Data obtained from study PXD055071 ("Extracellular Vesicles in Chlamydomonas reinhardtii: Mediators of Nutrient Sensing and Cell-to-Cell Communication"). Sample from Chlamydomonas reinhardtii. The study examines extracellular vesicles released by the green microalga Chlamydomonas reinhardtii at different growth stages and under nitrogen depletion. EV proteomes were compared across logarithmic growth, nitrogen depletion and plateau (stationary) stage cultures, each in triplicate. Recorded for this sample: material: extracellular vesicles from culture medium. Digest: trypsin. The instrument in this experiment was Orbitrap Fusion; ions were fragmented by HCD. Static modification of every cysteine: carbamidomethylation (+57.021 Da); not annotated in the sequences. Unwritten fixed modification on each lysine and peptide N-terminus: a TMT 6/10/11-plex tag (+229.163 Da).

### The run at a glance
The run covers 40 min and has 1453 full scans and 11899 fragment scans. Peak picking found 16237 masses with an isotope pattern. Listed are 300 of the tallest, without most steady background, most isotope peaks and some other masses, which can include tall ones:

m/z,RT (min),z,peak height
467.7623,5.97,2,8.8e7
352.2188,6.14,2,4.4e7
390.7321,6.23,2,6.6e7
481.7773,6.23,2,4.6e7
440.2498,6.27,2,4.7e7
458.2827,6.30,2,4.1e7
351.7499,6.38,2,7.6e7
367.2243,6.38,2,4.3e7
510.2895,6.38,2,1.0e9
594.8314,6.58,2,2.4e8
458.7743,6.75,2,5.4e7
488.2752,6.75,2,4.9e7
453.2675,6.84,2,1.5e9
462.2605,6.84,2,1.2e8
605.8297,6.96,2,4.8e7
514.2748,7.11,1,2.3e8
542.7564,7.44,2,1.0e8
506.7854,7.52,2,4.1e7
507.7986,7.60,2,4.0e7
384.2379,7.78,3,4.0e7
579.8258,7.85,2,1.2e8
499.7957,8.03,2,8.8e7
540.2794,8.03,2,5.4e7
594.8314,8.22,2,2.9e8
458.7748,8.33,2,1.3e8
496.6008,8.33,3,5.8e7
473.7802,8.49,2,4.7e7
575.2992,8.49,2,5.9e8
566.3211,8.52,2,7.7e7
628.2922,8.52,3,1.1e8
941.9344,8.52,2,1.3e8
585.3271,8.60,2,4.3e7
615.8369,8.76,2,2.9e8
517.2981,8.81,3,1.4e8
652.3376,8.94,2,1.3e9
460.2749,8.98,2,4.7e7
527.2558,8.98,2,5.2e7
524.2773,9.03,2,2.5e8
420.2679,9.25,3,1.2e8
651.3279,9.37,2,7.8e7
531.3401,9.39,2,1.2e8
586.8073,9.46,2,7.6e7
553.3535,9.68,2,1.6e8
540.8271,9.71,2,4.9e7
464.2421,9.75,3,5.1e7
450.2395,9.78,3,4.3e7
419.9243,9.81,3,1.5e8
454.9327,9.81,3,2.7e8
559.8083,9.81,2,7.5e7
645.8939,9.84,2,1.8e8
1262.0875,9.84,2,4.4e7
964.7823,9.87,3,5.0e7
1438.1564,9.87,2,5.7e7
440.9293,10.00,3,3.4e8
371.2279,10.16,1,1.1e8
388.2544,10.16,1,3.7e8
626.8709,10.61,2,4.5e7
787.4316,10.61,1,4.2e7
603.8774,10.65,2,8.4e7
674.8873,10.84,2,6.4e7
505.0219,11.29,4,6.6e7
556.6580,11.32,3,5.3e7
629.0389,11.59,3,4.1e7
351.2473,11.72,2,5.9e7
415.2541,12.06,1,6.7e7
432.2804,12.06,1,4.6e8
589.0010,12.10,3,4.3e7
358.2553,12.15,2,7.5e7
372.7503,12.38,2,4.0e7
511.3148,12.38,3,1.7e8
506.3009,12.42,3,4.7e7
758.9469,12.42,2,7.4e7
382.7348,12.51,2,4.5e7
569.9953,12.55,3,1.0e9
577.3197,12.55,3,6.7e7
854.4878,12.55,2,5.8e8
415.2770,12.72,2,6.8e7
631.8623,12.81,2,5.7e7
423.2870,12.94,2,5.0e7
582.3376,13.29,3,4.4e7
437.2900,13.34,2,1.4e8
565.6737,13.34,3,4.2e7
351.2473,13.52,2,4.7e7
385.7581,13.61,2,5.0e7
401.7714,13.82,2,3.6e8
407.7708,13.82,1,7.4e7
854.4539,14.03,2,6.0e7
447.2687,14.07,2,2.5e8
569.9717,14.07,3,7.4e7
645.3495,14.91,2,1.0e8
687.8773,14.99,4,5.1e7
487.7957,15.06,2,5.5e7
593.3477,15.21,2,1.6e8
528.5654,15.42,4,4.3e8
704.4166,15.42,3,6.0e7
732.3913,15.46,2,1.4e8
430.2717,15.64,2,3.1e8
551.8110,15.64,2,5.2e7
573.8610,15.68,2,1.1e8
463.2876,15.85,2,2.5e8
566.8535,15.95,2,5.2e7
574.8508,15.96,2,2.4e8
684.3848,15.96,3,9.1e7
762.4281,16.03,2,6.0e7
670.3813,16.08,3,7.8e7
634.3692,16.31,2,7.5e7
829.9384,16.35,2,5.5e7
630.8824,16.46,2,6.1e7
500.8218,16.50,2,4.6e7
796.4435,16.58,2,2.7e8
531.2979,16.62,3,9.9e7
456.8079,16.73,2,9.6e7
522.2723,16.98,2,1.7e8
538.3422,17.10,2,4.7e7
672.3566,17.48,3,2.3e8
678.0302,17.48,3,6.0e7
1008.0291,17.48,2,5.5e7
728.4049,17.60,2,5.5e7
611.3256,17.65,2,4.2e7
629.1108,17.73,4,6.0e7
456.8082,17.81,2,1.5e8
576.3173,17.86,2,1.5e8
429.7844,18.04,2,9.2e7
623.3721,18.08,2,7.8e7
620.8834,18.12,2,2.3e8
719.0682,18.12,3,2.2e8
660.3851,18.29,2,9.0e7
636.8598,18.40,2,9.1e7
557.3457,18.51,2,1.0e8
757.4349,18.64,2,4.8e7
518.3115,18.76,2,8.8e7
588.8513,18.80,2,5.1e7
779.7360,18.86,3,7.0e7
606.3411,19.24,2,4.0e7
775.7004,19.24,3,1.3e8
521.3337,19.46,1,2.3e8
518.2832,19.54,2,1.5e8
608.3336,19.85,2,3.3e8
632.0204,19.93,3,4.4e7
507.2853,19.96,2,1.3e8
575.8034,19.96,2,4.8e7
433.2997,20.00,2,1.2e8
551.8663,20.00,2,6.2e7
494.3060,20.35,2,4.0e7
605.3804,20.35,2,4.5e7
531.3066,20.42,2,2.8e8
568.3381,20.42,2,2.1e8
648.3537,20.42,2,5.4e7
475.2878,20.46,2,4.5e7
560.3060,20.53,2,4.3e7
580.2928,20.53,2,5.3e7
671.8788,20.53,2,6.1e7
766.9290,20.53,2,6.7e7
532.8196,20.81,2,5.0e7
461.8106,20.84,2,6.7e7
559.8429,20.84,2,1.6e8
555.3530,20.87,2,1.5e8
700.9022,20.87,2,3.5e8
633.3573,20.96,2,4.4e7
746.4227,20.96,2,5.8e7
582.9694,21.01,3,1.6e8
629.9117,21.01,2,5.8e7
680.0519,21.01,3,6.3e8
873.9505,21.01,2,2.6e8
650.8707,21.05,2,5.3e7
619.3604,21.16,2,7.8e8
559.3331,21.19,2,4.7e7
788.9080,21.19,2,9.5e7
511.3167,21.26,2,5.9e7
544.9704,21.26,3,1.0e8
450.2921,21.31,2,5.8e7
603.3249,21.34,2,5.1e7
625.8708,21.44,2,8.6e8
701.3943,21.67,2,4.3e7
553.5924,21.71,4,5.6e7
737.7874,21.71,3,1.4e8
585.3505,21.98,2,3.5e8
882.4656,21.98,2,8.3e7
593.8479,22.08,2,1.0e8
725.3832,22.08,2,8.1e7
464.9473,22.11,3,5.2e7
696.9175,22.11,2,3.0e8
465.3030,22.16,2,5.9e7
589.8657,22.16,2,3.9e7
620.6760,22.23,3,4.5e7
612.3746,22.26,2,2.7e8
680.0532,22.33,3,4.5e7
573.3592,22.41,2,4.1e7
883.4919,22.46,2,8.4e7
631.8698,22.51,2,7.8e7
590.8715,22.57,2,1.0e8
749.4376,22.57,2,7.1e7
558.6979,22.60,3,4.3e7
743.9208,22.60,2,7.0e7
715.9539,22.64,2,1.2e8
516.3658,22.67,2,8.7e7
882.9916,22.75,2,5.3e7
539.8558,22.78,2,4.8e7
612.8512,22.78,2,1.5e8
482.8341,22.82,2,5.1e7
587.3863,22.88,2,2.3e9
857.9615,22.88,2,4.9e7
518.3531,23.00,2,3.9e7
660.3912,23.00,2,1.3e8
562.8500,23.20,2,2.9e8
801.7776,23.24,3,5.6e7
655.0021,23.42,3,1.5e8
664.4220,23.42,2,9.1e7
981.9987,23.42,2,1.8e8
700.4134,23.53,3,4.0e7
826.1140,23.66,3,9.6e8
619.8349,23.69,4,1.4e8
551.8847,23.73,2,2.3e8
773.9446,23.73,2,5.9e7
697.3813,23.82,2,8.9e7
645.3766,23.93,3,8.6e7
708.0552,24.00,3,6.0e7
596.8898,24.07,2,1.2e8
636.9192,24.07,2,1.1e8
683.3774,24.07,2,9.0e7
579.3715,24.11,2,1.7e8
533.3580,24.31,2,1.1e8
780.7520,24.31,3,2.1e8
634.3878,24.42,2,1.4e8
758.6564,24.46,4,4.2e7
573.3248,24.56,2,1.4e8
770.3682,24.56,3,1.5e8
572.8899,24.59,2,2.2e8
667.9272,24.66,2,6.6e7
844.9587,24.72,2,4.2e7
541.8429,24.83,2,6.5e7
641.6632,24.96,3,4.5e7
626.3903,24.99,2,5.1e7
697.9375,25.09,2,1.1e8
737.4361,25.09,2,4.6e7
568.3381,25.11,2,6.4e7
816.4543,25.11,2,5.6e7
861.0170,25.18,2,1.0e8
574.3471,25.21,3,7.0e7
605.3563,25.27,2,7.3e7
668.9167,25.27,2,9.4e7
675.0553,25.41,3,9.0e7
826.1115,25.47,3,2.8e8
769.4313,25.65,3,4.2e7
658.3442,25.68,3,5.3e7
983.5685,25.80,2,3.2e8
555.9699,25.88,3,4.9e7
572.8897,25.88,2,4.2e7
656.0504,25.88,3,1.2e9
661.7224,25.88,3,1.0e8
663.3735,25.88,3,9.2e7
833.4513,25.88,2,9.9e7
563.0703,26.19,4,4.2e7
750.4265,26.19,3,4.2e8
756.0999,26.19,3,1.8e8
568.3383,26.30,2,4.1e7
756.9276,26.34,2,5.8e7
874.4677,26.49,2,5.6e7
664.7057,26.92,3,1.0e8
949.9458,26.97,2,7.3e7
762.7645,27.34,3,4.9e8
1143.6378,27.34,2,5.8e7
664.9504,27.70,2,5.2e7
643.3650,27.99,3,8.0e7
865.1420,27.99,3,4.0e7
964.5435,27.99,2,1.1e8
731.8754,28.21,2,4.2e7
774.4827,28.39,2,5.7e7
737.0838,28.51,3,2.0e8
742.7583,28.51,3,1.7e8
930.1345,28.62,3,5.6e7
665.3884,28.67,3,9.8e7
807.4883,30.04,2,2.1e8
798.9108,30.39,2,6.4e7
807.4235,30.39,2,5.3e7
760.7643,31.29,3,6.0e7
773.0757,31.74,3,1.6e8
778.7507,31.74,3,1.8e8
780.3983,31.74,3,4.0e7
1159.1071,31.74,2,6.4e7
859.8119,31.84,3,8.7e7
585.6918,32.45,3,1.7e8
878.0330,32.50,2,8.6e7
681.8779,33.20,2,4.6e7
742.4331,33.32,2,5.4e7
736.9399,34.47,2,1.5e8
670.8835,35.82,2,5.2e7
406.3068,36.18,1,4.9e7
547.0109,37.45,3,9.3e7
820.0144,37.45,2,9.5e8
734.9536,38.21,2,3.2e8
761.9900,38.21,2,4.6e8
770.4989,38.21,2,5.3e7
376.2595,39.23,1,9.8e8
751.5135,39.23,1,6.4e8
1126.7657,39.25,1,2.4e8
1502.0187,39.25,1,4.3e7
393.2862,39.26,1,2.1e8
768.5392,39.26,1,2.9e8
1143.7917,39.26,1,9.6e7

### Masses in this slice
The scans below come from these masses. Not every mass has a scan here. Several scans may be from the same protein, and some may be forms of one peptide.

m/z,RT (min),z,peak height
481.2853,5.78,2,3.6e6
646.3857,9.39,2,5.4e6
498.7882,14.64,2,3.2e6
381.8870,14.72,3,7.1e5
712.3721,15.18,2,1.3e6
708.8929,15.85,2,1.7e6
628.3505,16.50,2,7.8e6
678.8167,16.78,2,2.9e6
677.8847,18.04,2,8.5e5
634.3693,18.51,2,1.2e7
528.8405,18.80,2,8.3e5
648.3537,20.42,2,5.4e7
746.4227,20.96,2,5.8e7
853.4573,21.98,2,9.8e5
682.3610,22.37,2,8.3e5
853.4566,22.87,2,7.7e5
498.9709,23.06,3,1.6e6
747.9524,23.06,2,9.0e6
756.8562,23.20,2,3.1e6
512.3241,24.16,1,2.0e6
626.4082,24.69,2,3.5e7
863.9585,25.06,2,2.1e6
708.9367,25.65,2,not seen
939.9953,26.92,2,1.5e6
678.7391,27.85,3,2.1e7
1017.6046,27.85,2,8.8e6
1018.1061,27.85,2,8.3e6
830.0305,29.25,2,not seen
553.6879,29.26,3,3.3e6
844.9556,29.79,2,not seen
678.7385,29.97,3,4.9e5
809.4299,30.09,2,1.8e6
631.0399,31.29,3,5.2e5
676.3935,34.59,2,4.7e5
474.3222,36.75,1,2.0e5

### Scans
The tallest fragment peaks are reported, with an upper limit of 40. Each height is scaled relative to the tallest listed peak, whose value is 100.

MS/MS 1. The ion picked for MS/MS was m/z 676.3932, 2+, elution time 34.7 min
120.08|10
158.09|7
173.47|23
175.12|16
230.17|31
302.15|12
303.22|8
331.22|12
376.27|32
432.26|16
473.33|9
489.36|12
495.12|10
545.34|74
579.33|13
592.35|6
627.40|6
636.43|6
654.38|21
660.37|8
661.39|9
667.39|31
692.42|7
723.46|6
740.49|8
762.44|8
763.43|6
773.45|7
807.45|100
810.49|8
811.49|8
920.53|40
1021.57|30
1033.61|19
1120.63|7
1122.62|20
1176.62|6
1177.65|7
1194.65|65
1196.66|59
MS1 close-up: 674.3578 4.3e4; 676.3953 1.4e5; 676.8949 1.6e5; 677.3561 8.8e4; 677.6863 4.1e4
Identified fragments: 175.12 -> y1+, 545.34 -> y5+, 660.37 -> y6+, 773.45 -> y7+, 1021.57 -> y9+, 331.22 -> b1+, 432.26 -> b2+, 579.33 -> b3+, 692.42 -> b4+, 807.45 -> b5+, 920.53 -> b6+, 1033.61 -> b7+, 158.09 -> y1-NH3+, 302.15 -> y3-NH3+, 303.22 -> a1+, 667.39 -> p-H2O++, 120.08 -> Imm-F, 230.17 -> intact tag
Potential peptides:
1. TTFLDLLSGR	near certain
From: ABC transporter domain-containing protein (CHLRE_01g007000v5, A0A2K3E549)

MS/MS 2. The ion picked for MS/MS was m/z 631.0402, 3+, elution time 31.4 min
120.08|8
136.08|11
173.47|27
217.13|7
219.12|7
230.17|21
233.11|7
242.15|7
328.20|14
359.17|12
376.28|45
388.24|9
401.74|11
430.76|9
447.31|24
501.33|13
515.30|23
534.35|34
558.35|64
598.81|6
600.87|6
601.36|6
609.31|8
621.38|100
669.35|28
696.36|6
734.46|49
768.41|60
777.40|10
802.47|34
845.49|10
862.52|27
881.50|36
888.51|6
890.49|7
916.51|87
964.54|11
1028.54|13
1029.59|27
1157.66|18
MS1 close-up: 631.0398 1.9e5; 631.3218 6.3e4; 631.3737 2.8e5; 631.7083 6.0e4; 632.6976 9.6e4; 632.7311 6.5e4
Identified fragments: 376.28 -> y1+, 447.31 -> y2+, 534.35 -> y3+, 621.38 -> y4+, 734.46 -> y5+, 862.52 -> y6+, 388.24 -> b2+, 501.33 -> b3+, 558.35 -> b4+, 802.47 -> b6+, 916.51 -> b7+, 1029.59 -> b8+, 1157.66 -> b9+, 845.49 -> y6-NH3+, 888.51 -> a7+, 242.15 -> internal IQ, 359.17 -> internal PFN, 120.08 -> Imm-F, 230.17 -> intact tag
Potential peptides:
1. ASLGPFNIQISSAK	near certain
From: Chitin-binding type-2 domain-containing protein (CHLRE_08g363100v5, A0A2K3DGN6)

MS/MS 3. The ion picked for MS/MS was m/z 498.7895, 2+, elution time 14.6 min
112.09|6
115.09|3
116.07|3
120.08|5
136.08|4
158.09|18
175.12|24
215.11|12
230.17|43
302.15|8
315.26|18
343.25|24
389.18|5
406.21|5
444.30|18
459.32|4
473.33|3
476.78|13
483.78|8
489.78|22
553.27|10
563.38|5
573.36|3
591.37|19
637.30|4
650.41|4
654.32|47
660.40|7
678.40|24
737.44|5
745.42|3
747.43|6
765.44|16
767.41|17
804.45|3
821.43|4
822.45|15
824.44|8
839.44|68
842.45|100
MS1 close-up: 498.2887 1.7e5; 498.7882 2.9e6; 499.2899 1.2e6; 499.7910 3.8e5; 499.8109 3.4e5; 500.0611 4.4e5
Identified fragments: 175.12 -> y1+, 406.21 -> y4+, 553.27 -> y5+, 654.32 -> y6+, 343.25 -> b1+, 444.30 -> b2+, 591.37 -> b3+, 678.40 -> b4+, 765.44 -> b5+, 822.45 -> b6+, 158.09 -> y1-NH3+, 215.11 -> y2-NH3+, 302.15 -> y3-NH3+, 389.18 -> y4-NH3+, 637.30 -> y6-NH3+, 573.36 -> b3-H2O+, 660.40 -> b4-H2O+, 747.43 -> b5-H2O+, 804.45 -> b6-H2O+, 315.26 -> a1+, 563.38 -> a3+, 650.41 -> a4+, 737.44 -> a5+, 489.78 -> p-H2O++, 112.09 -> Imm-R-NH3, 120.08 -> Imm-F, 230.17 -> intact tag
Potential peptides:
1. ITFSSGR	near certain
From: Chitin-binding type-2 domain-containing protein (CHLRE_08g363100v5, A0A2K3DGN6)

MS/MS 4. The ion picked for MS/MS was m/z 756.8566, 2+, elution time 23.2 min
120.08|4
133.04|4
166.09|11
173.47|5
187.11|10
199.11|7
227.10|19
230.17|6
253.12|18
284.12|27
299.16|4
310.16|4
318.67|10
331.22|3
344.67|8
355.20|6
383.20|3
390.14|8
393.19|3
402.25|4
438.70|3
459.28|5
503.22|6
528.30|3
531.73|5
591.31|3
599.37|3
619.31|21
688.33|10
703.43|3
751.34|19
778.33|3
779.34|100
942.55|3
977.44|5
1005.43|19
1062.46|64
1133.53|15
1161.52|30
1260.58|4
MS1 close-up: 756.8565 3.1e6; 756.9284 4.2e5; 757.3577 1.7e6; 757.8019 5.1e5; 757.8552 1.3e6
Identified fragments: 166.09 -> y1+, 253.12 -> y2+, 331.22 -> b1+, 402.25 -> b2+, 459.28 -> b3+, 619.31 -> b4+, 779.34 -> b5+, 1005.43 -> b7+, 1062.46 -> b8+, 1161.52 -> b9+, 1260.58 -> b10+, 591.31 -> a4+, 751.34 -> a5+, 977.44 -> a7+, 1133.53 -> a9+, 187.11 -> internal VS, 199.11 -> internal PE-CO, 227.10 -> internal PE, 284.12 -> internal PEG, 383.20 -> internal PEGV, 120.08 -> Imm-F, 133.04 -> Imm-C(cam), 230.17 -> intact tag
Potential peptides:
1. TAGCCPEGVVSF	near certain
From: Pherophorin domain-containing protein (CHLRE_11g468359v5, A0A2K3D849)

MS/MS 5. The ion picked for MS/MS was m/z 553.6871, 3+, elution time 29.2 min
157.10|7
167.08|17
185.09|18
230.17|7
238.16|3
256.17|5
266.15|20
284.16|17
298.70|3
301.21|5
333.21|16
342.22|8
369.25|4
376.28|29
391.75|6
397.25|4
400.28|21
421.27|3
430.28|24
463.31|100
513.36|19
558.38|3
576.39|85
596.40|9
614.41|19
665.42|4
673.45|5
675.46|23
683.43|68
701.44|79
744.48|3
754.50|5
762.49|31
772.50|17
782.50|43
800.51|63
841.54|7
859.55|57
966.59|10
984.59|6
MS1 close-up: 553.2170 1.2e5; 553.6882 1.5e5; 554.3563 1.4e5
Identified fragments: 376.28 -> y1+, 463.31 -> y2+, 576.39 -> y3+, 675.46 -> y4+, 762.49 -> y5+, 859.55 -> y6+, 430.28 -> y6++, 301.21 -> b1+, 400.28 -> b2+, 513.36 -> b3+, 614.41 -> b4+, 701.44 -> b5+, 800.51 -> b6+, 984.59 -> b8+, 558.38 -> y3-H2O+, 744.48 -> y5-H2O+, 841.54 -> y6-H2O+, 421.27 -> y6-H2O++, 596.40 -> b4-H2O+, 683.43 -> b5-H2O+, 782.50 -> b6-H2O+, 966.59 -> b8-H2O+, 673.45 -> a5+, 157.10 -> internal PS-CO, 167.08 -> internal PS-H2O, 185.09 -> internal PS, 266.15 -> internal SVP-H2O, 284.16 -> internal SVP, 397.25 -> internal PSVL, 230.17 -> intact tag
Potential peptides:
1. AVITSVPSVLSK	near certain
From: Chitin-binding type-2 domain-containing protein (CHLRE_08g363100v5, A0A2K3DGN6)

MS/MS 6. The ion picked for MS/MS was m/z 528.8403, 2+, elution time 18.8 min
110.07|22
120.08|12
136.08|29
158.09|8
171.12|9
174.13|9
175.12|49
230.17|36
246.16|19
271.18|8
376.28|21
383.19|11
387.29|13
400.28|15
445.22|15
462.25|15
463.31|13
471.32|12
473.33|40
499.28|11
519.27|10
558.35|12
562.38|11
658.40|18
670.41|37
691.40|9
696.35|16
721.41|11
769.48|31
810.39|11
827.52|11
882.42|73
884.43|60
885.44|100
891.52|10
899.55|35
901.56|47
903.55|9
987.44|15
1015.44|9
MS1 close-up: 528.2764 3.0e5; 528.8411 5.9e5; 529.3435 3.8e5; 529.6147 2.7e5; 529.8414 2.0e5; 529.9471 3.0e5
Identified fragments: 175.12 -> y1+, 400.28 -> b2+, 471.32 -> b3+, 670.41 -> b6+, 769.48 -> b7+, 158.09 -> y1-NH3+, 271.18 -> y2-NH3+, 230.17 -> intact tag
Potential peptides:
1. GLAAAGVLR	near certain
From: Uncharacterized protein (CHLRE_16g678808v5, A0A2K3CU23)

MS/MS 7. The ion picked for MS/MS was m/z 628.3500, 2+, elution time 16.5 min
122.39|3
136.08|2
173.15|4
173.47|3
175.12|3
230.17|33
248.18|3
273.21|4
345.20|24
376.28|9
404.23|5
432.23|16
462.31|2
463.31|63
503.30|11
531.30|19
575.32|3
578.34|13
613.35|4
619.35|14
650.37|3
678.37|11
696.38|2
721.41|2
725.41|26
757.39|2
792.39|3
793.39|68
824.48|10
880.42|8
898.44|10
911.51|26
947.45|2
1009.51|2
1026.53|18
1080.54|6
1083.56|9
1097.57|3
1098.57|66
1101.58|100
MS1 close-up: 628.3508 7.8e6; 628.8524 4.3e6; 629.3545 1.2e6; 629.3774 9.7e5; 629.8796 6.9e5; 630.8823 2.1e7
Identified fragments: 376.28 -> y1+, 463.31 -> y2+, 578.34 -> y3+, 725.41 -> y4+, 824.48 -> y5+, 911.51 -> y6+, 345.20 -> b1+, 432.23 -> b2+, 531.30 -> b3+, 678.37 -> b4+, 793.39 -> b5+, 880.42 -> b6+, 404.23 -> a2+, 503.30 -> a3+, 650.37 -> a4+, 619.35 -> p-H2O++, 230.17 -> intact tag
Potential peptides:
1. DSVFDSK	near certain
From: Chitin-binding type-2 domain-containing protein (CHLRE_08g363100v5, A0A2K3DGN6)

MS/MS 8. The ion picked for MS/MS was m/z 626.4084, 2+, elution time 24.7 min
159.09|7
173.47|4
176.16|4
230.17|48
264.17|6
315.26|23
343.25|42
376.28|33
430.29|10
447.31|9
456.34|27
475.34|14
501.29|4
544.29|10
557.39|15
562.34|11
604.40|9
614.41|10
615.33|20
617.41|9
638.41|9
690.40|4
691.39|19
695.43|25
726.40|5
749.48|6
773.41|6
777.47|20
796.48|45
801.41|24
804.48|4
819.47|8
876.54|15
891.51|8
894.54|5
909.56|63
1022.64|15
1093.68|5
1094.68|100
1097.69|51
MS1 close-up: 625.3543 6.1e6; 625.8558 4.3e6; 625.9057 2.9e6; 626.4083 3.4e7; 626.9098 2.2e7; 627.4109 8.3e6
Identified fragments: 376.28 -> y1+, 475.34 -> y2+, 638.41 -> y3+, 695.43 -> y4+, 796.48 -> y5+, 909.56 -> y6+, 343.25 -> b1+, 456.34 -> b2+, 557.39 -> b3+, 614.41 -> b4+, 777.47 -> b5+, 876.54 -> b6+, 315.26 -> a1+, 749.48 -> a5+, 617.41 -> p-H2O++, 230.17 -> intact tag
Potential peptides:
1. ILTGYVK	near certain
From: Small ribosomal subunit protein uS17 N-terminal domain-containing protein (CHLRE_12g514500v5, A8JHC3)

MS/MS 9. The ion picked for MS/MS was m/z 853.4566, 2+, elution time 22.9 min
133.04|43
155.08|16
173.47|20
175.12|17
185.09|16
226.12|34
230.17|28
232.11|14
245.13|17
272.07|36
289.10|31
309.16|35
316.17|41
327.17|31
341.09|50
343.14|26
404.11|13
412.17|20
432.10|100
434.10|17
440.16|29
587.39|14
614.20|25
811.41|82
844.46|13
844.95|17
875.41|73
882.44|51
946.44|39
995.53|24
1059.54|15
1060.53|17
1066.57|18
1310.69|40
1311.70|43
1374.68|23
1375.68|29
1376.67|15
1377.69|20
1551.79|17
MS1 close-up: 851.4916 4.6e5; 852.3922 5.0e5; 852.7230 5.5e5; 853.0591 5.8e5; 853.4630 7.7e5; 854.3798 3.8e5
Identified fragments: nothing assigned
Potential peptides: no peptide assigned

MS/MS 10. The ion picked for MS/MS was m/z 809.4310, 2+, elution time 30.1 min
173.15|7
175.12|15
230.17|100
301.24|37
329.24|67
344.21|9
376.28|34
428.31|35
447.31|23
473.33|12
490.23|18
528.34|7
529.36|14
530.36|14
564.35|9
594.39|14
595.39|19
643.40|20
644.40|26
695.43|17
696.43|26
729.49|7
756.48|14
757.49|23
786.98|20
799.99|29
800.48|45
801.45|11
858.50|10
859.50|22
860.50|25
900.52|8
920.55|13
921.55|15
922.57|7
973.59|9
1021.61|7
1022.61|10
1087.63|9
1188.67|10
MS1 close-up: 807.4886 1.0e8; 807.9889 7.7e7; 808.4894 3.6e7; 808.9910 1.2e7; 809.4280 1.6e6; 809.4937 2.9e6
Identified fragments: 175.12 -> y1+, 490.23 -> y4+, 344.21 -> b1+, 528.34 -> b3+, 801.45 -> b5+, 900.52 -> b6+, 230.17 -> intact tag
Potential peptides:
1. NLACLVIDEADR	very likely
From: ATP-dependent RNA helicase (CHLRE_07g314900v5, A0A2K3DIM4)

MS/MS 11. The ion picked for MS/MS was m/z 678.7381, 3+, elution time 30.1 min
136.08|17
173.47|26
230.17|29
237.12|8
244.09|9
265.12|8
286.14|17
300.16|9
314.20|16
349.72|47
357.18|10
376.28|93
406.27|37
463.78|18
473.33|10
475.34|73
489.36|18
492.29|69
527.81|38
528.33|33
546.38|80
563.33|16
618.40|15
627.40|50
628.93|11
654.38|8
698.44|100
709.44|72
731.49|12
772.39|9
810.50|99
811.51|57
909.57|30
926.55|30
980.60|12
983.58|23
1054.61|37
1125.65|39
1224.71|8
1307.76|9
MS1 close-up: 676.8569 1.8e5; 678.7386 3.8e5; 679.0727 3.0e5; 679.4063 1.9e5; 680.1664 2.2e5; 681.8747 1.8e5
Identified fragments: 376.28 -> y1+, 475.34 -> y2+, 546.38 -> y3+, 709.44 -> y4+, 810.50 -> y5+, 909.57 -> y6+, 980.60 -> y7+, 528.33 -> b3+, 627.40 -> b4+, 698.44 -> b5+, 926.55 -> b7+, 983.58 -> b8+, 1054.61 -> b9+, 1125.65 -> b10+, 1224.71 -> b11+, 1307.76 -> b12-H2O+, 237.12 -> internal TY-CO, 244.09 -> internal N[+0.9840]GA, 265.12 -> internal TY, 286.14 -> internal LN[+0.9840]G, 300.16 -> internal ALN[+0.9840], 357.18 -> internal ALN[+0.9840]G, 136.08 -> Imm-Y, 230.17 -> intact tag
Potential peptides:
1. VAQVALN[+0.9840]GAAVTYAVK	near certain
From: Pherophorin domain-containing protein (CHLRE_11g468359v5, A0A2K3D849)

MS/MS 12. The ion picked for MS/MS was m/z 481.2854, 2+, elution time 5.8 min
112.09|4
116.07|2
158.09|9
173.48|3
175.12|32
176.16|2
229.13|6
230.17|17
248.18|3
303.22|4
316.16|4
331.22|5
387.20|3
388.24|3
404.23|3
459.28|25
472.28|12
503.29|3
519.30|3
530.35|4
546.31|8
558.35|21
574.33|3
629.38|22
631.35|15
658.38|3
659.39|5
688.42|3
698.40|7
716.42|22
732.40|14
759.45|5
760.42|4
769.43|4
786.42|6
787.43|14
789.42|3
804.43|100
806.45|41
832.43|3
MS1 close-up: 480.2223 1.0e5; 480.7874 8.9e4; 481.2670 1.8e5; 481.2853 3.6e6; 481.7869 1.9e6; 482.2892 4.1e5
Identified fragments: 175.12 -> y1+, 404.23 -> y4+, 503.29 -> y5+, 574.33 -> y6+, 631.35 -> y7+, 331.22 -> b1+, 388.24 -> b2+, 459.28 -> b3+, 558.35 -> b4+, 629.38 -> b5+, 716.42 -> b6+, 158.09 -> y1-NH3+, 229.13 -> y2-NH3+, 316.16 -> y3-NH3+, 387.20 -> y4-NH3+, 698.40 -> b6-H2O+, 769.43 -> b7-H2O+, 303.22 -> a1+, 530.35 -> a4+, 688.42 -> a6+, 472.28 -> p-H2O++, 112.09 -> Imm-R-NH3, 230.17 -> intact tag
Potential peptides:
1. TGAVASAR	near certain
From: Uncharacterized protein (CHLRE_03g197300v5, A0A2K3DYT9)

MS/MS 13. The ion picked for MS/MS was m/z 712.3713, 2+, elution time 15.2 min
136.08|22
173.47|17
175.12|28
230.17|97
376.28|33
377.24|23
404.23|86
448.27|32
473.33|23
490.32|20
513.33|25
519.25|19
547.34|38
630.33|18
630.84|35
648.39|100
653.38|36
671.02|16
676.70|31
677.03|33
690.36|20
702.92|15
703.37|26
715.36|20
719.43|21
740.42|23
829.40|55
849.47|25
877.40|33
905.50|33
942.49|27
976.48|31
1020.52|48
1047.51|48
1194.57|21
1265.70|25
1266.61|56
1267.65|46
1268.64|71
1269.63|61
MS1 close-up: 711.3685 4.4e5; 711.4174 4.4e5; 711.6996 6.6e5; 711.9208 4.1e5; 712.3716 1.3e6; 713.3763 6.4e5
Identified fragments: 175.12 -> y1+, 404.23 -> y4+, 519.25 -> y5+, 877.40 -> y9+, 976.48 -> y10+, 1047.51 -> y11+, 377.24 -> b1+, 448.27 -> b2+, 547.34 -> b3+, 648.39 -> b4+, 719.43 -> b5+, 905.50 -> b7+, 1020.52 -> b8+, 703.37 -> p-H2O++, 230.17 -> intact tag
Potential peptides:
1. FAVTAGEDGTAR	near certain
From: Uncharacterized protein (CHLRE_16g678808v5, A0A2K3CU23)

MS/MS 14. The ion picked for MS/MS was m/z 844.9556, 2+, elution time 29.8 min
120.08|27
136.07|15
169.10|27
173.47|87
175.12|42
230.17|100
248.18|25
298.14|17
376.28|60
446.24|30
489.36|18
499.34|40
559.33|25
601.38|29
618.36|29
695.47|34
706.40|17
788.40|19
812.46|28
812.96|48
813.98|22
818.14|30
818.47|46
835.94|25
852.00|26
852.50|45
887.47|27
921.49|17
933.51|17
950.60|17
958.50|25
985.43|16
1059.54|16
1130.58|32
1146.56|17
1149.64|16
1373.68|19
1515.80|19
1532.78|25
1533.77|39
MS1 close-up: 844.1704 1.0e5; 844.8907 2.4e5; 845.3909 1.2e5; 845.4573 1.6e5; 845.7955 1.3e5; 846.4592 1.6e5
Identified fragments: 175.12 -> y1+, 1059.54 -> y9+, 1130.58 -> y10+, 446.24 -> b2+, 559.33 -> b3+, 887.47 -> b6+, 958.50 -> b7+, 835.94 -> p-H2O++, 230.17 -> intact tag
Potential peptides:
1. SELAQEASQLLDR	very likely
From: ABC transporter domain-containing protein (CHLRE_01g007000v5, A0A2K3E549)

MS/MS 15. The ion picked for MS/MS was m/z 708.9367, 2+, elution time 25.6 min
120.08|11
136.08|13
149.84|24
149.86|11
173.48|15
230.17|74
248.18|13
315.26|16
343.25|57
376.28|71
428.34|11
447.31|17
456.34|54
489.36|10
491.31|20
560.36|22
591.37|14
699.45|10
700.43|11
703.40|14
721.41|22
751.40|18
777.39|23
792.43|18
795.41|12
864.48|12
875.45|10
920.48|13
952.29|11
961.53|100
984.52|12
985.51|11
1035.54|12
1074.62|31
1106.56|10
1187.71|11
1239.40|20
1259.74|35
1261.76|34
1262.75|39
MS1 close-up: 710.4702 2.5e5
Identified fragments: 376.28 -> y1+, 591.37 -> y3+, 751.40 -> y4+, 864.48 -> y5+, 961.53 -> y6+, 1074.62 -> y7+, 343.25 -> b1+, 456.34 -> b2+, 315.26 -> a1+, 428.34 -> a2+, 230.17 -> intact tag
Potential peptides:
1. LLPLCSQK	near certain
From: Dynein, 78 kDa intermediate chain, flagellar outer arm (ODA9, Q39578)

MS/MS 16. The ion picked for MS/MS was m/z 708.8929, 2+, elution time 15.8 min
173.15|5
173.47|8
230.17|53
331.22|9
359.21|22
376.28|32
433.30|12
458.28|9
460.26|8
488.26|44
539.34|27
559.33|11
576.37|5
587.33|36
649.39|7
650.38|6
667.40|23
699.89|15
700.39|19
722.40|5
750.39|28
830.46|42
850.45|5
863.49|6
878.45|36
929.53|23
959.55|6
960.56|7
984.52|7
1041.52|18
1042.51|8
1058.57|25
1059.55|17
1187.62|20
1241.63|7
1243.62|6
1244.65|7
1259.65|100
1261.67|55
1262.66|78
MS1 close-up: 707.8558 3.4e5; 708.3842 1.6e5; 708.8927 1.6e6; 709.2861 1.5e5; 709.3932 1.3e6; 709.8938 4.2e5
Identified fragments: 376.28 -> y1+, 539.34 -> y2+, 667.40 -> y3+, 830.46 -> y4+, 929.53 -> y5+, 1058.57 -> y6+, 359.21 -> b1+, 488.26 -> b2+, 587.33 -> b3+, 750.39 -> b4+, 878.45 -> b5+, 1041.52 -> b6+, 649.39 -> y3-H2O+, 331.22 -> a1+, 460.26 -> a2+, 559.33 -> a3+, 722.40 -> a4+, 850.45 -> a5+, 699.89 -> p-H2O++, 700.39 -> p-NH3++, 230.17 -> intact tag
Potential peptides:
1. EEVYQYK	near certain
From: Golgi apparatus protein 1 (CHLRE_12g503500v5, A0A2K3D338)

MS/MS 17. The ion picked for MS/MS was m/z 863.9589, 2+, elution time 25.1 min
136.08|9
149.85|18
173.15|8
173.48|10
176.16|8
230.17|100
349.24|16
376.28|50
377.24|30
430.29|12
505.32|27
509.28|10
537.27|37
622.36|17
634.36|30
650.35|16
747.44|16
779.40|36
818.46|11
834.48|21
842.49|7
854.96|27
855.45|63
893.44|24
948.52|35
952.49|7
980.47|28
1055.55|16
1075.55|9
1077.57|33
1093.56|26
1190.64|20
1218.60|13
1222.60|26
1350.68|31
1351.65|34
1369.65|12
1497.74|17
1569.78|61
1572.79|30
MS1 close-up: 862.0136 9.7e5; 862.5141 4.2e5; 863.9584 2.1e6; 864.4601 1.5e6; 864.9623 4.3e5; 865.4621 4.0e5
Identified fragments: 376.28 -> y1+, 505.32 -> y2+, 634.36 -> y3+, 747.44 -> y4+, 834.48 -> y5+, 948.52 -> y6+, 1077.57 -> y7+, 1190.64 -> y8+, 1350.68 -> y9+, 377.24 -> b1+, 537.27 -> b2+, 650.35 -> b3+, 779.40 -> b4+, 893.44 -> b5+, 980.47 -> b6+, 1093.56 -> b7+, 1222.60 -> b8+, 1351.65 -> b9+, 1075.55 -> b7-H2O+, 349.24 -> a1+, 509.28 -> a2+, 622.36 -> a3+, 854.96 -> p-H2O++, 855.45 -> p-NH3++, 230.17 -> intact tag
Potential peptides:
1. FCIENSIEEK	near certain
From: Chromatin-remodelling complex ATPase ISWI2 (CHLRE_12g508150v5, Q4JLR9)

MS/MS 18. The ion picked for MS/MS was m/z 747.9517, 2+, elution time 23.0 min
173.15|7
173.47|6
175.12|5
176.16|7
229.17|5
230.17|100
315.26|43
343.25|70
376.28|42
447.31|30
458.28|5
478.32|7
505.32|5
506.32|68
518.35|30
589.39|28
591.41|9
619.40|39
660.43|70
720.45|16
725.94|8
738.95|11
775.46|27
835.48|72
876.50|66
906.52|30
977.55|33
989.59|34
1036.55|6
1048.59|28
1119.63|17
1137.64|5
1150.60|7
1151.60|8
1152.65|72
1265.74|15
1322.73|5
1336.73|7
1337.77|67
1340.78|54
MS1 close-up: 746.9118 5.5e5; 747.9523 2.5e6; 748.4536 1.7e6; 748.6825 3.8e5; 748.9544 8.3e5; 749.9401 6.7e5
Identified fragments: 376.28 -> y1+, 447.31 -> y2+, 518.35 -> y3+, 589.39 -> y4+, 660.43 -> y5+, 775.46 -> y6+, 876.50 -> y7+, 989.59 -> y8+, 1152.65 -> y9+, 343.25 -> b1+, 506.32 -> b2+, 619.40 -> b3+, 720.45 -> b4+, 835.48 -> b5+, 906.52 -> b6+, 977.55 -> b7+, 1048.59 -> b8+, 1119.63 -> b9+, 315.26 -> a1+, 478.32 -> a2+, 591.41 -> a3+, 738.95 -> p-H2O++, 230.17 -> intact tag
Potential peptides:
1. IYITDAAAAK	near certain
From: Pherophorin domain-containing protein (CHLRE_11g468359v5, A0A2K3D849)

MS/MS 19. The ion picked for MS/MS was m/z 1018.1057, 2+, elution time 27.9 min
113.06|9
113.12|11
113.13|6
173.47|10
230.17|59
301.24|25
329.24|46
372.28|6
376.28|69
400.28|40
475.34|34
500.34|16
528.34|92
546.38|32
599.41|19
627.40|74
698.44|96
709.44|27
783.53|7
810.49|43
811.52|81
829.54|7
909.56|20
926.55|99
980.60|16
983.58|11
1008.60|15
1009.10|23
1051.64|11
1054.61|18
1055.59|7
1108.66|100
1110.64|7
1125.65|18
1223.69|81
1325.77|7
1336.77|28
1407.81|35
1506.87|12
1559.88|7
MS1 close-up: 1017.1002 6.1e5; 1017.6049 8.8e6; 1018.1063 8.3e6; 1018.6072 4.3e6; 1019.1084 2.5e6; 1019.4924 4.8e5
Identified fragments: 376.28 -> y1+, 475.34 -> y2+, 546.38 -> y3+, 709.44 -> y4+, 810.49 -> y5+, 909.56 -> y6+, 980.60 -> y7+, 1051.64 -> y8+, 1108.66 -> y9+, 1223.69 -> y10+, 1336.77 -> y11+, 1407.81 -> y12+, 1506.87 -> y13+, 329.24 -> b1+, 400.28 -> b2+, 528.34 -> b3+, 627.40 -> b4+, 698.44 -> b5+, 811.52 -> b6+, 926.55 -> b7+, 983.58 -> b8+, 1054.61 -> b9+, 1125.65 -> b10+, 1325.77 -> b12+, 301.24 -> a1+, 372.28 -> a2+, 500.34 -> a3+, 599.41 -> a4+, 783.53 -> a6+, 1008.60 -> p-H2O++, 1009.10 -> p-NH3++, 230.17 -> intact tag
Potential peptides:
1. VAQVALN[+0.9840]GAAVTYAVK isolated at M+1	very likely
From: Pherophorin domain-containing protein (CHLRE_11g468359v5, A0A2K3D849)

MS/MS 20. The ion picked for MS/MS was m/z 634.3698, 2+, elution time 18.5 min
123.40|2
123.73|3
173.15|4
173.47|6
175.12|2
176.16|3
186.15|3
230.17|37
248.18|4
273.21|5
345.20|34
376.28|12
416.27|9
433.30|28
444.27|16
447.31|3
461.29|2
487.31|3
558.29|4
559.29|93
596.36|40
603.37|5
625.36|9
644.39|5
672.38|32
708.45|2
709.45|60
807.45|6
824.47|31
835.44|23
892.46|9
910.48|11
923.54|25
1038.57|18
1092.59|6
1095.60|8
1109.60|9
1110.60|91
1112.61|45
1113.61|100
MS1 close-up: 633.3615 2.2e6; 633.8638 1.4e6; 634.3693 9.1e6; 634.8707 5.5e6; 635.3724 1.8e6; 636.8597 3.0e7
Identified fragments: 376.28 -> y1+, 433.30 -> y2+, 596.36 -> y3+, 709.45 -> y4+, 824.47 -> y5+, 923.54 -> y6+, 345.20 -> b1+, 444.27 -> b2+, 559.29 -> b3+, 672.38 -> b4+, 835.44 -> b5+, 892.46 -> b6+, 807.45 -> y5-NH3+, 416.27 -> a2+, 625.36 -> p-H2O++, 230.17 -> intact tag
Potential peptides:
1. DVDIYGK	near certain
From: Chitin-binding type-2 domain-containing protein (CHLRE_08g363100v5, A0A2K3DGN6)

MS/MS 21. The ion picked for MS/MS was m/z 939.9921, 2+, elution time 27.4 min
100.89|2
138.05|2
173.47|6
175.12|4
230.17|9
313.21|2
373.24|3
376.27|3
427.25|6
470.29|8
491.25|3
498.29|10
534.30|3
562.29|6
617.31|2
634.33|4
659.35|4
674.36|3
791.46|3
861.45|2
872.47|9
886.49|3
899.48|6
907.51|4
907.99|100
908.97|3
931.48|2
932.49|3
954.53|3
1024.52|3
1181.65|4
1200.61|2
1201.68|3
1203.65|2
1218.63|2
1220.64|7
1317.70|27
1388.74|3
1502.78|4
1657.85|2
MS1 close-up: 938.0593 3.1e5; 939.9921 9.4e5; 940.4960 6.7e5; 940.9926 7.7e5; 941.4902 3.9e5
Identified fragments: 175.12 -> y1+, 634.33 -> y5+, 861.45 -> y7+, 1024.52 -> y8+, 1220.64 -> y10+, 1317.70 -> y11+, 1388.74 -> y12+, 1502.78 -> y13+, 491.25 -> b2+, 562.29 -> b3+, 659.35 -> b4+, 617.31 -> y5-NH3+, 427.25 -> b2-CH4SO+, 498.29 -> b3-CH4SO+, 791.46 -> b6-CH4SO+, 954.53 -> b7-CH4SO+, 1181.65 -> b9-CH4SO+, 534.30 -> a3+, 907.99 -> p-CH4SO++, 931.48 -> p-NH3++, 230.17 -> intact tag
Potential peptides:
1. M[+15.9949]NAPPVYLNPFTNR	near certain
From: Cytochrome c oxidase subunit (COX90, Q8LK22)

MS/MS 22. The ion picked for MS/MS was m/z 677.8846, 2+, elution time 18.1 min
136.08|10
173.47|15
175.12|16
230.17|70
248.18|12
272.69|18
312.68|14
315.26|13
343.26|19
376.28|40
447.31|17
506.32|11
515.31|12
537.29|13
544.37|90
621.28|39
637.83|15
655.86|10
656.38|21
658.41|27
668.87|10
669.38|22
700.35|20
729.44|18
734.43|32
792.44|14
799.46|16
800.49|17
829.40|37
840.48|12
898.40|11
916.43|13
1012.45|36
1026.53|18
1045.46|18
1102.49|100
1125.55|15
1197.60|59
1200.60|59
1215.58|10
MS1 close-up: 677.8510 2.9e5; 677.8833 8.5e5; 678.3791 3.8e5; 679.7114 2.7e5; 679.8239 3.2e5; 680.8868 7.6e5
Identified fragments: 376.28 -> y1+, 840.48 -> y5+, 1026.53 -> y7+, 515.31 -> b3+, 668.87 -> p-H2O++, 669.38 -> p-NH3++, 230.17 -> intact tag
Potential peptides:
1. VADEFTSK	very likely
From: Uncharacterized protein (CHLRE_04g225850v5, A8IT73)

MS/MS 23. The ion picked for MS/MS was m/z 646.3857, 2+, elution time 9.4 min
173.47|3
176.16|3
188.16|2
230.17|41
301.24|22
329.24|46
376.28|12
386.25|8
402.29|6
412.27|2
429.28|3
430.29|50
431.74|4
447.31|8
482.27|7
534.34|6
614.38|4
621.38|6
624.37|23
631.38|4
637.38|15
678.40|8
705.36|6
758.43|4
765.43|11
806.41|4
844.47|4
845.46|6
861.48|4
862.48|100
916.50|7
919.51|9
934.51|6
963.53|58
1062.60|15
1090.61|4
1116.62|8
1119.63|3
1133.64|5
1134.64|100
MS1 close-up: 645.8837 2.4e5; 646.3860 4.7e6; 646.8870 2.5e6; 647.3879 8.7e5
Identified fragments: 376.28 -> y1+, 447.31 -> y2+, 534.34 -> y3+, 621.38 -> y4+, 678.40 -> y5+, 765.43 -> y6+, 862.48 -> y7+, 431.74 -> y7++, 963.53 -> y8+, 482.27 -> y8++, 329.24 -> b1+, 430.29 -> b2+, 614.38 -> b4+, 758.43 -> b6+, 845.46 -> b7+, 916.50 -> b8+, 844.47 -> y7-H2O+, 412.27 -> b2-H2O+, 301.24 -> a1+, 402.29 -> a2+, 637.38 -> p-H2O++, 230.17 -> intact tag
Potential peptides:
1. VTPSGSSAK	near certain
From: Small ribosomal subunit protein uS17 N-terminal domain-containing protein (CHLRE_12g514500v5, A8JHC3)

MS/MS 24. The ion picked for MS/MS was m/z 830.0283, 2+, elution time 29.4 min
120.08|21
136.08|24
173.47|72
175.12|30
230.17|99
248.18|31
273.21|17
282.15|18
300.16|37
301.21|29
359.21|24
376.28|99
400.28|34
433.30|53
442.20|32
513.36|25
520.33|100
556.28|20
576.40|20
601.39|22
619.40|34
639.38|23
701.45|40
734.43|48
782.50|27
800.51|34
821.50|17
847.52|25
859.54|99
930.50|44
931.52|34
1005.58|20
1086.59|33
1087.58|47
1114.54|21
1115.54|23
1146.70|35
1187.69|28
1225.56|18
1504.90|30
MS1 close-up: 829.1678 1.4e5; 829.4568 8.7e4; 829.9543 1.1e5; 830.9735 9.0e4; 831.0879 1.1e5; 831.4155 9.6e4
The same neutral mass as scan 5, at another charge and at about the same time. Recurring here: scan 5's b1+, b2+, b3+, b5+, b6+, y1+, y3+ and y6+.
Identified fragments: 376.28 -> y1+, 576.40 -> y3+, 859.54 -> y6+, 1146.70 -> y9+, 301.21 -> b1+, 400.28 -> b2+, 513.36 -> b3+, 701.45 -> b5+, 800.51 -> b6+, 782.50 -> b6-H2O+, 273.21 -> a1+, 821.50 -> p-NH3++, 230.17 -> intact tag
Potential peptides:
1. AVITSVPSVLSK	near certain
From: Chitin-binding type-2 domain-containing protein (CHLRE_08g363100v5, A0A2K3DGN6)

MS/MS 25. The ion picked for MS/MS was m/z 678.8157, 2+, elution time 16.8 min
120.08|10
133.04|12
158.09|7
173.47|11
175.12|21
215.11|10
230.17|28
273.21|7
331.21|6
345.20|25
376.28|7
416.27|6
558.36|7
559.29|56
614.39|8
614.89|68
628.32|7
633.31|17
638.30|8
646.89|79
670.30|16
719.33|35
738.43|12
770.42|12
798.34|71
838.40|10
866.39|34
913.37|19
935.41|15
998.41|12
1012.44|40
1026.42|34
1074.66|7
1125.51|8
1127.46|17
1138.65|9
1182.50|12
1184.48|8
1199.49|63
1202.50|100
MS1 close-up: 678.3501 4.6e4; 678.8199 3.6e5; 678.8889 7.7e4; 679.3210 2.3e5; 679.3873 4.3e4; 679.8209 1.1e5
Identified fragments: 175.12 -> y1+, 331.21 -> y3+, 638.30 -> y5+, 798.34 -> y6+, 913.37 -> y7+, 1012.44 -> y8+, 345.20 -> b1+, 559.29 -> b3+, 719.33 -> b4+, 866.39 -> b5+, 1026.42 -> b6+, 1182.50 -> b8+, 158.09 -> y1-NH3+, 215.11 -> y2-NH3+, 416.27 -> a2+, 838.40 -> a5+, 670.30 -> p-NH3++, 120.08 -> Imm-F, 133.04 -> Imm-C(cam), 230.17 -> intact tag
Potential peptides:
1. DVDCFCVGR	near certain
From: Chitin-binding type-2 domain-containing protein (CHLRE_08g363100v5, A0A2K3DGN6)

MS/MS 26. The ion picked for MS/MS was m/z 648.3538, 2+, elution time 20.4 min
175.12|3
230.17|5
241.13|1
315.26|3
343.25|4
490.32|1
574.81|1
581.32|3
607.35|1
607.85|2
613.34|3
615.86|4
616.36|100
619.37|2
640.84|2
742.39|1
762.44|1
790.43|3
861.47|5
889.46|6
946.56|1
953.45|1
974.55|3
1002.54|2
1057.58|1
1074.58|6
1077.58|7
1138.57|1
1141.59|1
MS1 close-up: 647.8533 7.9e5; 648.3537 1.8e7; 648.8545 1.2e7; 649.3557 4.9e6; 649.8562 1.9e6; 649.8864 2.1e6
Identified fragments: 175.12 -> y1+, 953.45 -> y8+, 343.25 -> b1+, 490.32 -> b2+, 619.37 -> b3+, 790.43 -> b5+, 861.47 -> b6+, 974.55 -> b7+, 613.34 -> y6-CH4SO+, 742.39 -> y7-CH4SO+, 889.46 -> y8-CH4SO+, 315.26 -> a1+, 762.44 -> a5+, 946.56 -> a7+, 616.36 -> p-CH4SO++, 230.17 -> intact tag
Potential peptides:
1. IFEGNALM[+15.9949]R	very likely
From: Uncharacterized protein (CHLRE_08g359750v5, A8JGF8)

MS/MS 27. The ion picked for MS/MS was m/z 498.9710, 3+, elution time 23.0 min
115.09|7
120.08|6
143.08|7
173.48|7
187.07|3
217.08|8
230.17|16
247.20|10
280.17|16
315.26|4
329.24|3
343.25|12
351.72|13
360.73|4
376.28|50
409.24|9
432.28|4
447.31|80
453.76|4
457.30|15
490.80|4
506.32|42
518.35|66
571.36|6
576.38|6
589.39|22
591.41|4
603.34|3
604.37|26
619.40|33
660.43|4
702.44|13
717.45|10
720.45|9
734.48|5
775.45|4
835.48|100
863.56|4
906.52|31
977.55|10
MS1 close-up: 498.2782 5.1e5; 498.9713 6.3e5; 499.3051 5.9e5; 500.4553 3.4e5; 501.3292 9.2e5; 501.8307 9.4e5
The same neutral mass as scan 18, at another charge and at about the same time. Shared peaks include scan 18's b6+, b7+, y1+, y2+, y3+, y4+, y5+ and y6+.
Identified fragments: 376.28 -> y1+, 447.31 -> y2+, 518.35 -> y3+, 589.39 -> y4+, 660.43 -> y5+, 775.45 -> y6+, 343.25 -> b1+, 506.32 -> b2+, 619.40 -> b3+, 720.45 -> b4+, 835.48 -> b5+, 906.52 -> b6+, 977.55 -> b7+, 702.44 -> b4-H2O+, 315.26 -> a1+, 591.41 -> a3+, 115.09 -> internal AA-CO, 143.08 -> internal AA, 187.07 -> internal DA, 217.08 -> internal TD, 230.17 -> intact tag
Potential peptides:
1. IYITDAAAAK	near certain
From: Pherophorin domain-containing protein (CHLRE_11g468359v5, A0A2K3D849)

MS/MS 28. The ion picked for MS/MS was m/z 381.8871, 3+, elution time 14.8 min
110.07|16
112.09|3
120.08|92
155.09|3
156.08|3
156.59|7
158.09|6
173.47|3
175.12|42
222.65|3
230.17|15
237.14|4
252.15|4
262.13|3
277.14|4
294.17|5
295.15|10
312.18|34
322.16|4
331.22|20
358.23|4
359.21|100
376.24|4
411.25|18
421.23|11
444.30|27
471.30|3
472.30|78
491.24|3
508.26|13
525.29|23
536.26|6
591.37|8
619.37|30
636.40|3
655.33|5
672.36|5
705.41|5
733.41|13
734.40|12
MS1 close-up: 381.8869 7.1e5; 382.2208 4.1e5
Identified fragments: 175.12 -> y1+, 312.18 -> y2+, 156.59 -> y2++, 411.25 -> y3+, 525.29 -> y4+, 672.36 -> y5+, 359.21 -> b1+, 472.30 -> b2+, 619.37 -> b3+, 733.41 -> b4+, 158.09 -> y1-NH3+, 294.17 -> y2-H2O+, 295.15 -> y2-NH3+, 508.26 -> y4-NH3+, 655.33 -> y5-NH3+, 331.22 -> a1+, 444.30 -> a2+, 591.37 -> a3+, 705.41 -> a4+, 237.14 -> internal VH, 110.07 -> Imm-H, 112.09 -> Imm-R-NH3, 120.08 -> Imm-F, 230.17 -> intact tag
Potential peptides:
1. EIFNVHR	near certain
From: ATP-dependent RNA helicase (CHLRE_07g314900v5, A0A2K3DIM4)

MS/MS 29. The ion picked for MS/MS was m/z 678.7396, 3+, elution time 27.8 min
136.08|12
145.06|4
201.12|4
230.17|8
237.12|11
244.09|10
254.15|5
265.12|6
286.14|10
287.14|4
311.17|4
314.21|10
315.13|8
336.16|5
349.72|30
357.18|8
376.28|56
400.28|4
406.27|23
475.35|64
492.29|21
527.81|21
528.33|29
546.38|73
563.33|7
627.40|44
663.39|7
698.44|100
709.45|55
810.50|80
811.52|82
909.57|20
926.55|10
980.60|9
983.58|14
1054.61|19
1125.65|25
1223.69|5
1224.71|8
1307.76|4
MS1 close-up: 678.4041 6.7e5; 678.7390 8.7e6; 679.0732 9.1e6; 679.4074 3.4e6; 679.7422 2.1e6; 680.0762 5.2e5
Same precursor as scan 11, but 2 min earlier. The peaks in common include that scan's b11+, y1+, y2+, y3+, y4+, y5+, y6+ and y7+.
Identified fragments: 376.28 -> y1+, 475.35 -> y2+, 546.38 -> y3+, 709.45 -> y4+, 810.50 -> y5+, 909.57 -> y6+, 980.60 -> y7+, 1223.69 -> y10+, 400.28 -> b2+, 528.33 -> b3+, 627.40 -> b4+, 698.44 -> b5+, 926.55 -> b7+, 983.58 -> b8+, 1054.61 -> b9+, 1125.65 -> b10+, 1224.71 -> b11+, 1307.76 -> b12-H2O+, 201.12 -> internal VT, 237.12 -> internal TY-CO, 244.09 -> internal N[+0.9840]GA, 265.12 -> internal TY, 286.14 -> internal LN[+0.9840]G, 315.13 -> internal N[+0.9840]GAA, 336.16 -> internal TYA, 357.18 -> internal ALN[+0.9840]G, 136.08 -> Imm-Y, 230.17 -> intact tag
Potential peptides:
1. VAQVALN[+0.9840]GAAVTYAVK	near certain
From: Pherophorin domain-containing protein (CHLRE_11g468359v5, A0A2K3D849)

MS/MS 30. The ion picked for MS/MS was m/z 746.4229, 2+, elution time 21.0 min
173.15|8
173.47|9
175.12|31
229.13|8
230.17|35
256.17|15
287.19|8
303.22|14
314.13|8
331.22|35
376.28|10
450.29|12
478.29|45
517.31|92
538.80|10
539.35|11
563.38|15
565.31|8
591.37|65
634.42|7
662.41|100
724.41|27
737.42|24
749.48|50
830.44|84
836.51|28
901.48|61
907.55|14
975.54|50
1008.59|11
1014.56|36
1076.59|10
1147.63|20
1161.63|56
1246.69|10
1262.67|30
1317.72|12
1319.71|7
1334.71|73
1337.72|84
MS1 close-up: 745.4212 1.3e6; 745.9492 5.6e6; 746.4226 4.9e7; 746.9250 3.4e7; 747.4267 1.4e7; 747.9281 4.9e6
Identified fragments: 175.12 -> y1+, 517.31 -> y5+, 830.44 -> y8+, 901.48 -> y9+, 1014.56 -> y10+, 1161.63 -> y11+, 331.22 -> b1+, 478.29 -> b2+, 591.37 -> b3+, 662.41 -> b4+, 975.54 -> b7+, 1076.59 -> b8+, 1147.63 -> b9+, 1246.69 -> b10+, 1317.72 -> b11+, 229.13 -> y2-NH3+, 303.22 -> a1+, 450.29 -> a2+, 563.38 -> a3+, 737.42 -> p-H2O++, 314.13 -> internal PTD, 230.17 -> intact tag
Potential peptides:
1. TFLAPTDTAVAR	near certain
From: FAS1 domain-containing protein (CHLRE_17g745097v5, A0A2K3CS22)

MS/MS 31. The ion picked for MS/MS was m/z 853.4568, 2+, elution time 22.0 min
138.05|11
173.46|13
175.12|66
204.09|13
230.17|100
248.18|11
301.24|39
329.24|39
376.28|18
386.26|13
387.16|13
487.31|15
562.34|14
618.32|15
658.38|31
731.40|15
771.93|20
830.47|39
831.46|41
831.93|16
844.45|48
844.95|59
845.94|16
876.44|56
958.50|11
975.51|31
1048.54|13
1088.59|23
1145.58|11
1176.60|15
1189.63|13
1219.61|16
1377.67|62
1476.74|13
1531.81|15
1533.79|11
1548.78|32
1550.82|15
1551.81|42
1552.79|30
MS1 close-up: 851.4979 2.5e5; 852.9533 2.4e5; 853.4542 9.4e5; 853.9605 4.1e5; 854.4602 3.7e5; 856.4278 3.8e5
Identified fragments: 175.12 -> y1+, 618.32 -> y5+, 731.40 -> y6+, 830.47 -> y7+, 1048.54 -> y8+, 1219.61 -> y10+, 1377.67 -> y12+, 329.24 -> b1+, 386.26 -> b2+, 487.31 -> b3+, 658.38 -> b5+, 876.44 -> b6+, 975.51 -> b7+, 1088.59 -> b8+, 1189.63 -> b9+, 1531.81 -> b12+, 387.16 -> y3-NH3+, 958.50 -> b7-NH3+, 301.24 -> a1+, 844.45 -> p-H2O++, 844.95 -> p-NH3++, 230.17 -> intact tag
Potential peptides:
1. VGTGNW[+31.9898]VITLNDR	very likely
From: Pherophorin domain-containing protein (CHLRE_11g468359v5, A0A2K3D849)

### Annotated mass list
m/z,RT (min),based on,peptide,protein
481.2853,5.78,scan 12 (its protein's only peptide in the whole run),TGAVASAR,Uncharacterized protein (A0A2K3DYT9) (rests on one peptide)
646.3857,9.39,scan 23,VTPSGSSAK,Small ribosomal subunit protein uS17 N-terminal domain-containing protein (A8JHC3)
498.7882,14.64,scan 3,ITFSSGR,Chitin-binding type-2 domain-containing protein (A0A2K3DGN6)
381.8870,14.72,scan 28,EIFNVHR,ATP-dependent RNA helicase (A0A2K3DIM4)
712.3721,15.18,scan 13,FAVTAGEDGTAR,Uncharacterized protein (A0A2K3CU23)
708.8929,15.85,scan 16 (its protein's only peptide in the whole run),EEVYQYK,Golgi apparatus protein 1 (A0A2K3D338) (rests on one peptide)
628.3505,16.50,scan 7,DSVFDSK,Chitin-binding type-2 domain-containing protein (A0A2K3DGN6)
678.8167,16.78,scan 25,DVDCFCVGR,Chitin-binding type-2 domain-containing protein (A0A2K3DGN6)
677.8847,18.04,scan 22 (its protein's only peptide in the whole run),VADEFTSK,Uncharacterized protein (A8IT73) (rests on one peptide)
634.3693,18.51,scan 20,DVDIYGK,Chitin-binding type-2 domain-containing protein (A0A2K3DGN6)
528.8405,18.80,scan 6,GLAAAGVLR,Uncharacterized protein (A0A2K3CU23)
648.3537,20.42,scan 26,IFEGNALM[+15.9949]R,Uncharacterized protein (A8JGF8)
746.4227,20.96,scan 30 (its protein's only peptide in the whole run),TFLAPTDTAVAR,FAS1 domain-containing protein (A0A2K3CS22) (rests on one peptide)
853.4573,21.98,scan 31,VGTGNW[+31.9898]VITLNDR,Pherophorin domain-containing protein (A0A2K3D849)
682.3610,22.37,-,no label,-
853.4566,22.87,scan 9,no label,-
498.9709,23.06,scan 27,IYITDAAAAK,Pherophorin domain-containing protein (A0A2K3D849)
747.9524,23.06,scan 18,IYITDAAAAK,Pherophorin domain-containing protein (A0A2K3D849)
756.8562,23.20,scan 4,TAGCCPEGVVSF,Pherophorin domain-containing protein (A0A2K3D849)
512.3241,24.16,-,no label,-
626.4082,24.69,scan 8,ILTGYVK,Small ribosomal subunit protein uS17 N-terminal domain-containing protein (A8JHC3)
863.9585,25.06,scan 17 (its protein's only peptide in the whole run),FCIENSIEEK,Chromatin-remodelling complex ATPase ISWI2 (Q4JLR9) (rests on one peptide)
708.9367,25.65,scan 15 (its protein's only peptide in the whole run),LLPLCSQK,ODA9 (rests on one peptide)
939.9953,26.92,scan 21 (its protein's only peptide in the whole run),M[+15.9949]NAPPVYLNPFTNR,COX90 (rests on one peptide)
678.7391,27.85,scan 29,VAQVALN[+0.9840]GAAVTYAVK,Pherophorin domain-containing protein (A0A2K3D849)
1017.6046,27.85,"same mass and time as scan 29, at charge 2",VAQVALN[+0.9840]GAAVTYAVK,Pherophorin domain-containing protein (A0A2K3D849)
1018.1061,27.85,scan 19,VAQVALN[+0.9840]GAAVTYAVK isolated at M+1,Pherophorin domain-containing protein (A0A2K3D849)
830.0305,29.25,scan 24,AVITSVPSVLSK,Chitin-binding type-2 domain-containing protein (A0A2K3DGN6)
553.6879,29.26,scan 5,AVITSVPSVLSK,Chitin-binding type-2 domain-containing protein (A0A2K3DGN6)
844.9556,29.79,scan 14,SELAQEASQLLDR,ABC transporter domain-containing protein (A0A2K3E549)
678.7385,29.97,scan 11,VAQVALN[+0.9840]GAAVTYAVK,Pherophorin domain-containing protein (A0A2K3D849)
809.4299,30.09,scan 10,NLACLVIDEADR,ATP-dependent RNA helicase (A0A2K3DIM4)
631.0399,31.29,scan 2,ASLGPFNIQISSAK,Chitin-binding type-2 domain-containing protein (A0A2K3DGN6)
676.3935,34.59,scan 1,TTFLDLLSGR,ABC transporter domain-containing protein (A0A2K3E549)
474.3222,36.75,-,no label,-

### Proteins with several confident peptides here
- Scans 1 and 14: 2 peptides of ABC transporter domain-containing protein (CHLRE_01g007000v5, A0A2K3E549). These scans cover residues 82-91 and 317-329 of its 657 residues.
- Scans 2, 3, 5, 7, 20, 24 and 25: 6 peptides of Chitin-binding type-2 domain-containing protein (CHLRE_08g363100v5, A0A2K3DGN6). These scans cover residues 69-80, 371-377, 903-916, 1228-1234, 1723-1729 and 1749-1757 of its 1838 residues.
- Scans 4, 11, 18, 19, 27, 29 and 31: 4 peptides of Pherophorin domain-containing protein (CHLRE_11g468359v5, A0A2K3D849). These scans cover residues 523-534, 603-628 and 645-657 of its 704 residues.
- Scans 6 and 13: 2 peptides of Uncharacterized protein (CHLRE_16g678808v5, A0A2K3CU23). These scans cover residues 275-283 and 818-829 of its 1380 residues.
- Scans 8 and 23: 2 peptides of Small ribosomal subunit protein uS17 N-terminal domain-containing protein (CHLRE_12g514500v5, A8JHC3). These scans cover residues 70-76 and 142-150 of its 156 residues.
- Scans 10 and 28: 2 peptides of ATP-dependent RNA helicase (CHLRE_07g314900v5, A0A2K3DIM4). These scans cover residues 381-392 and 652-658 of its 731 residues.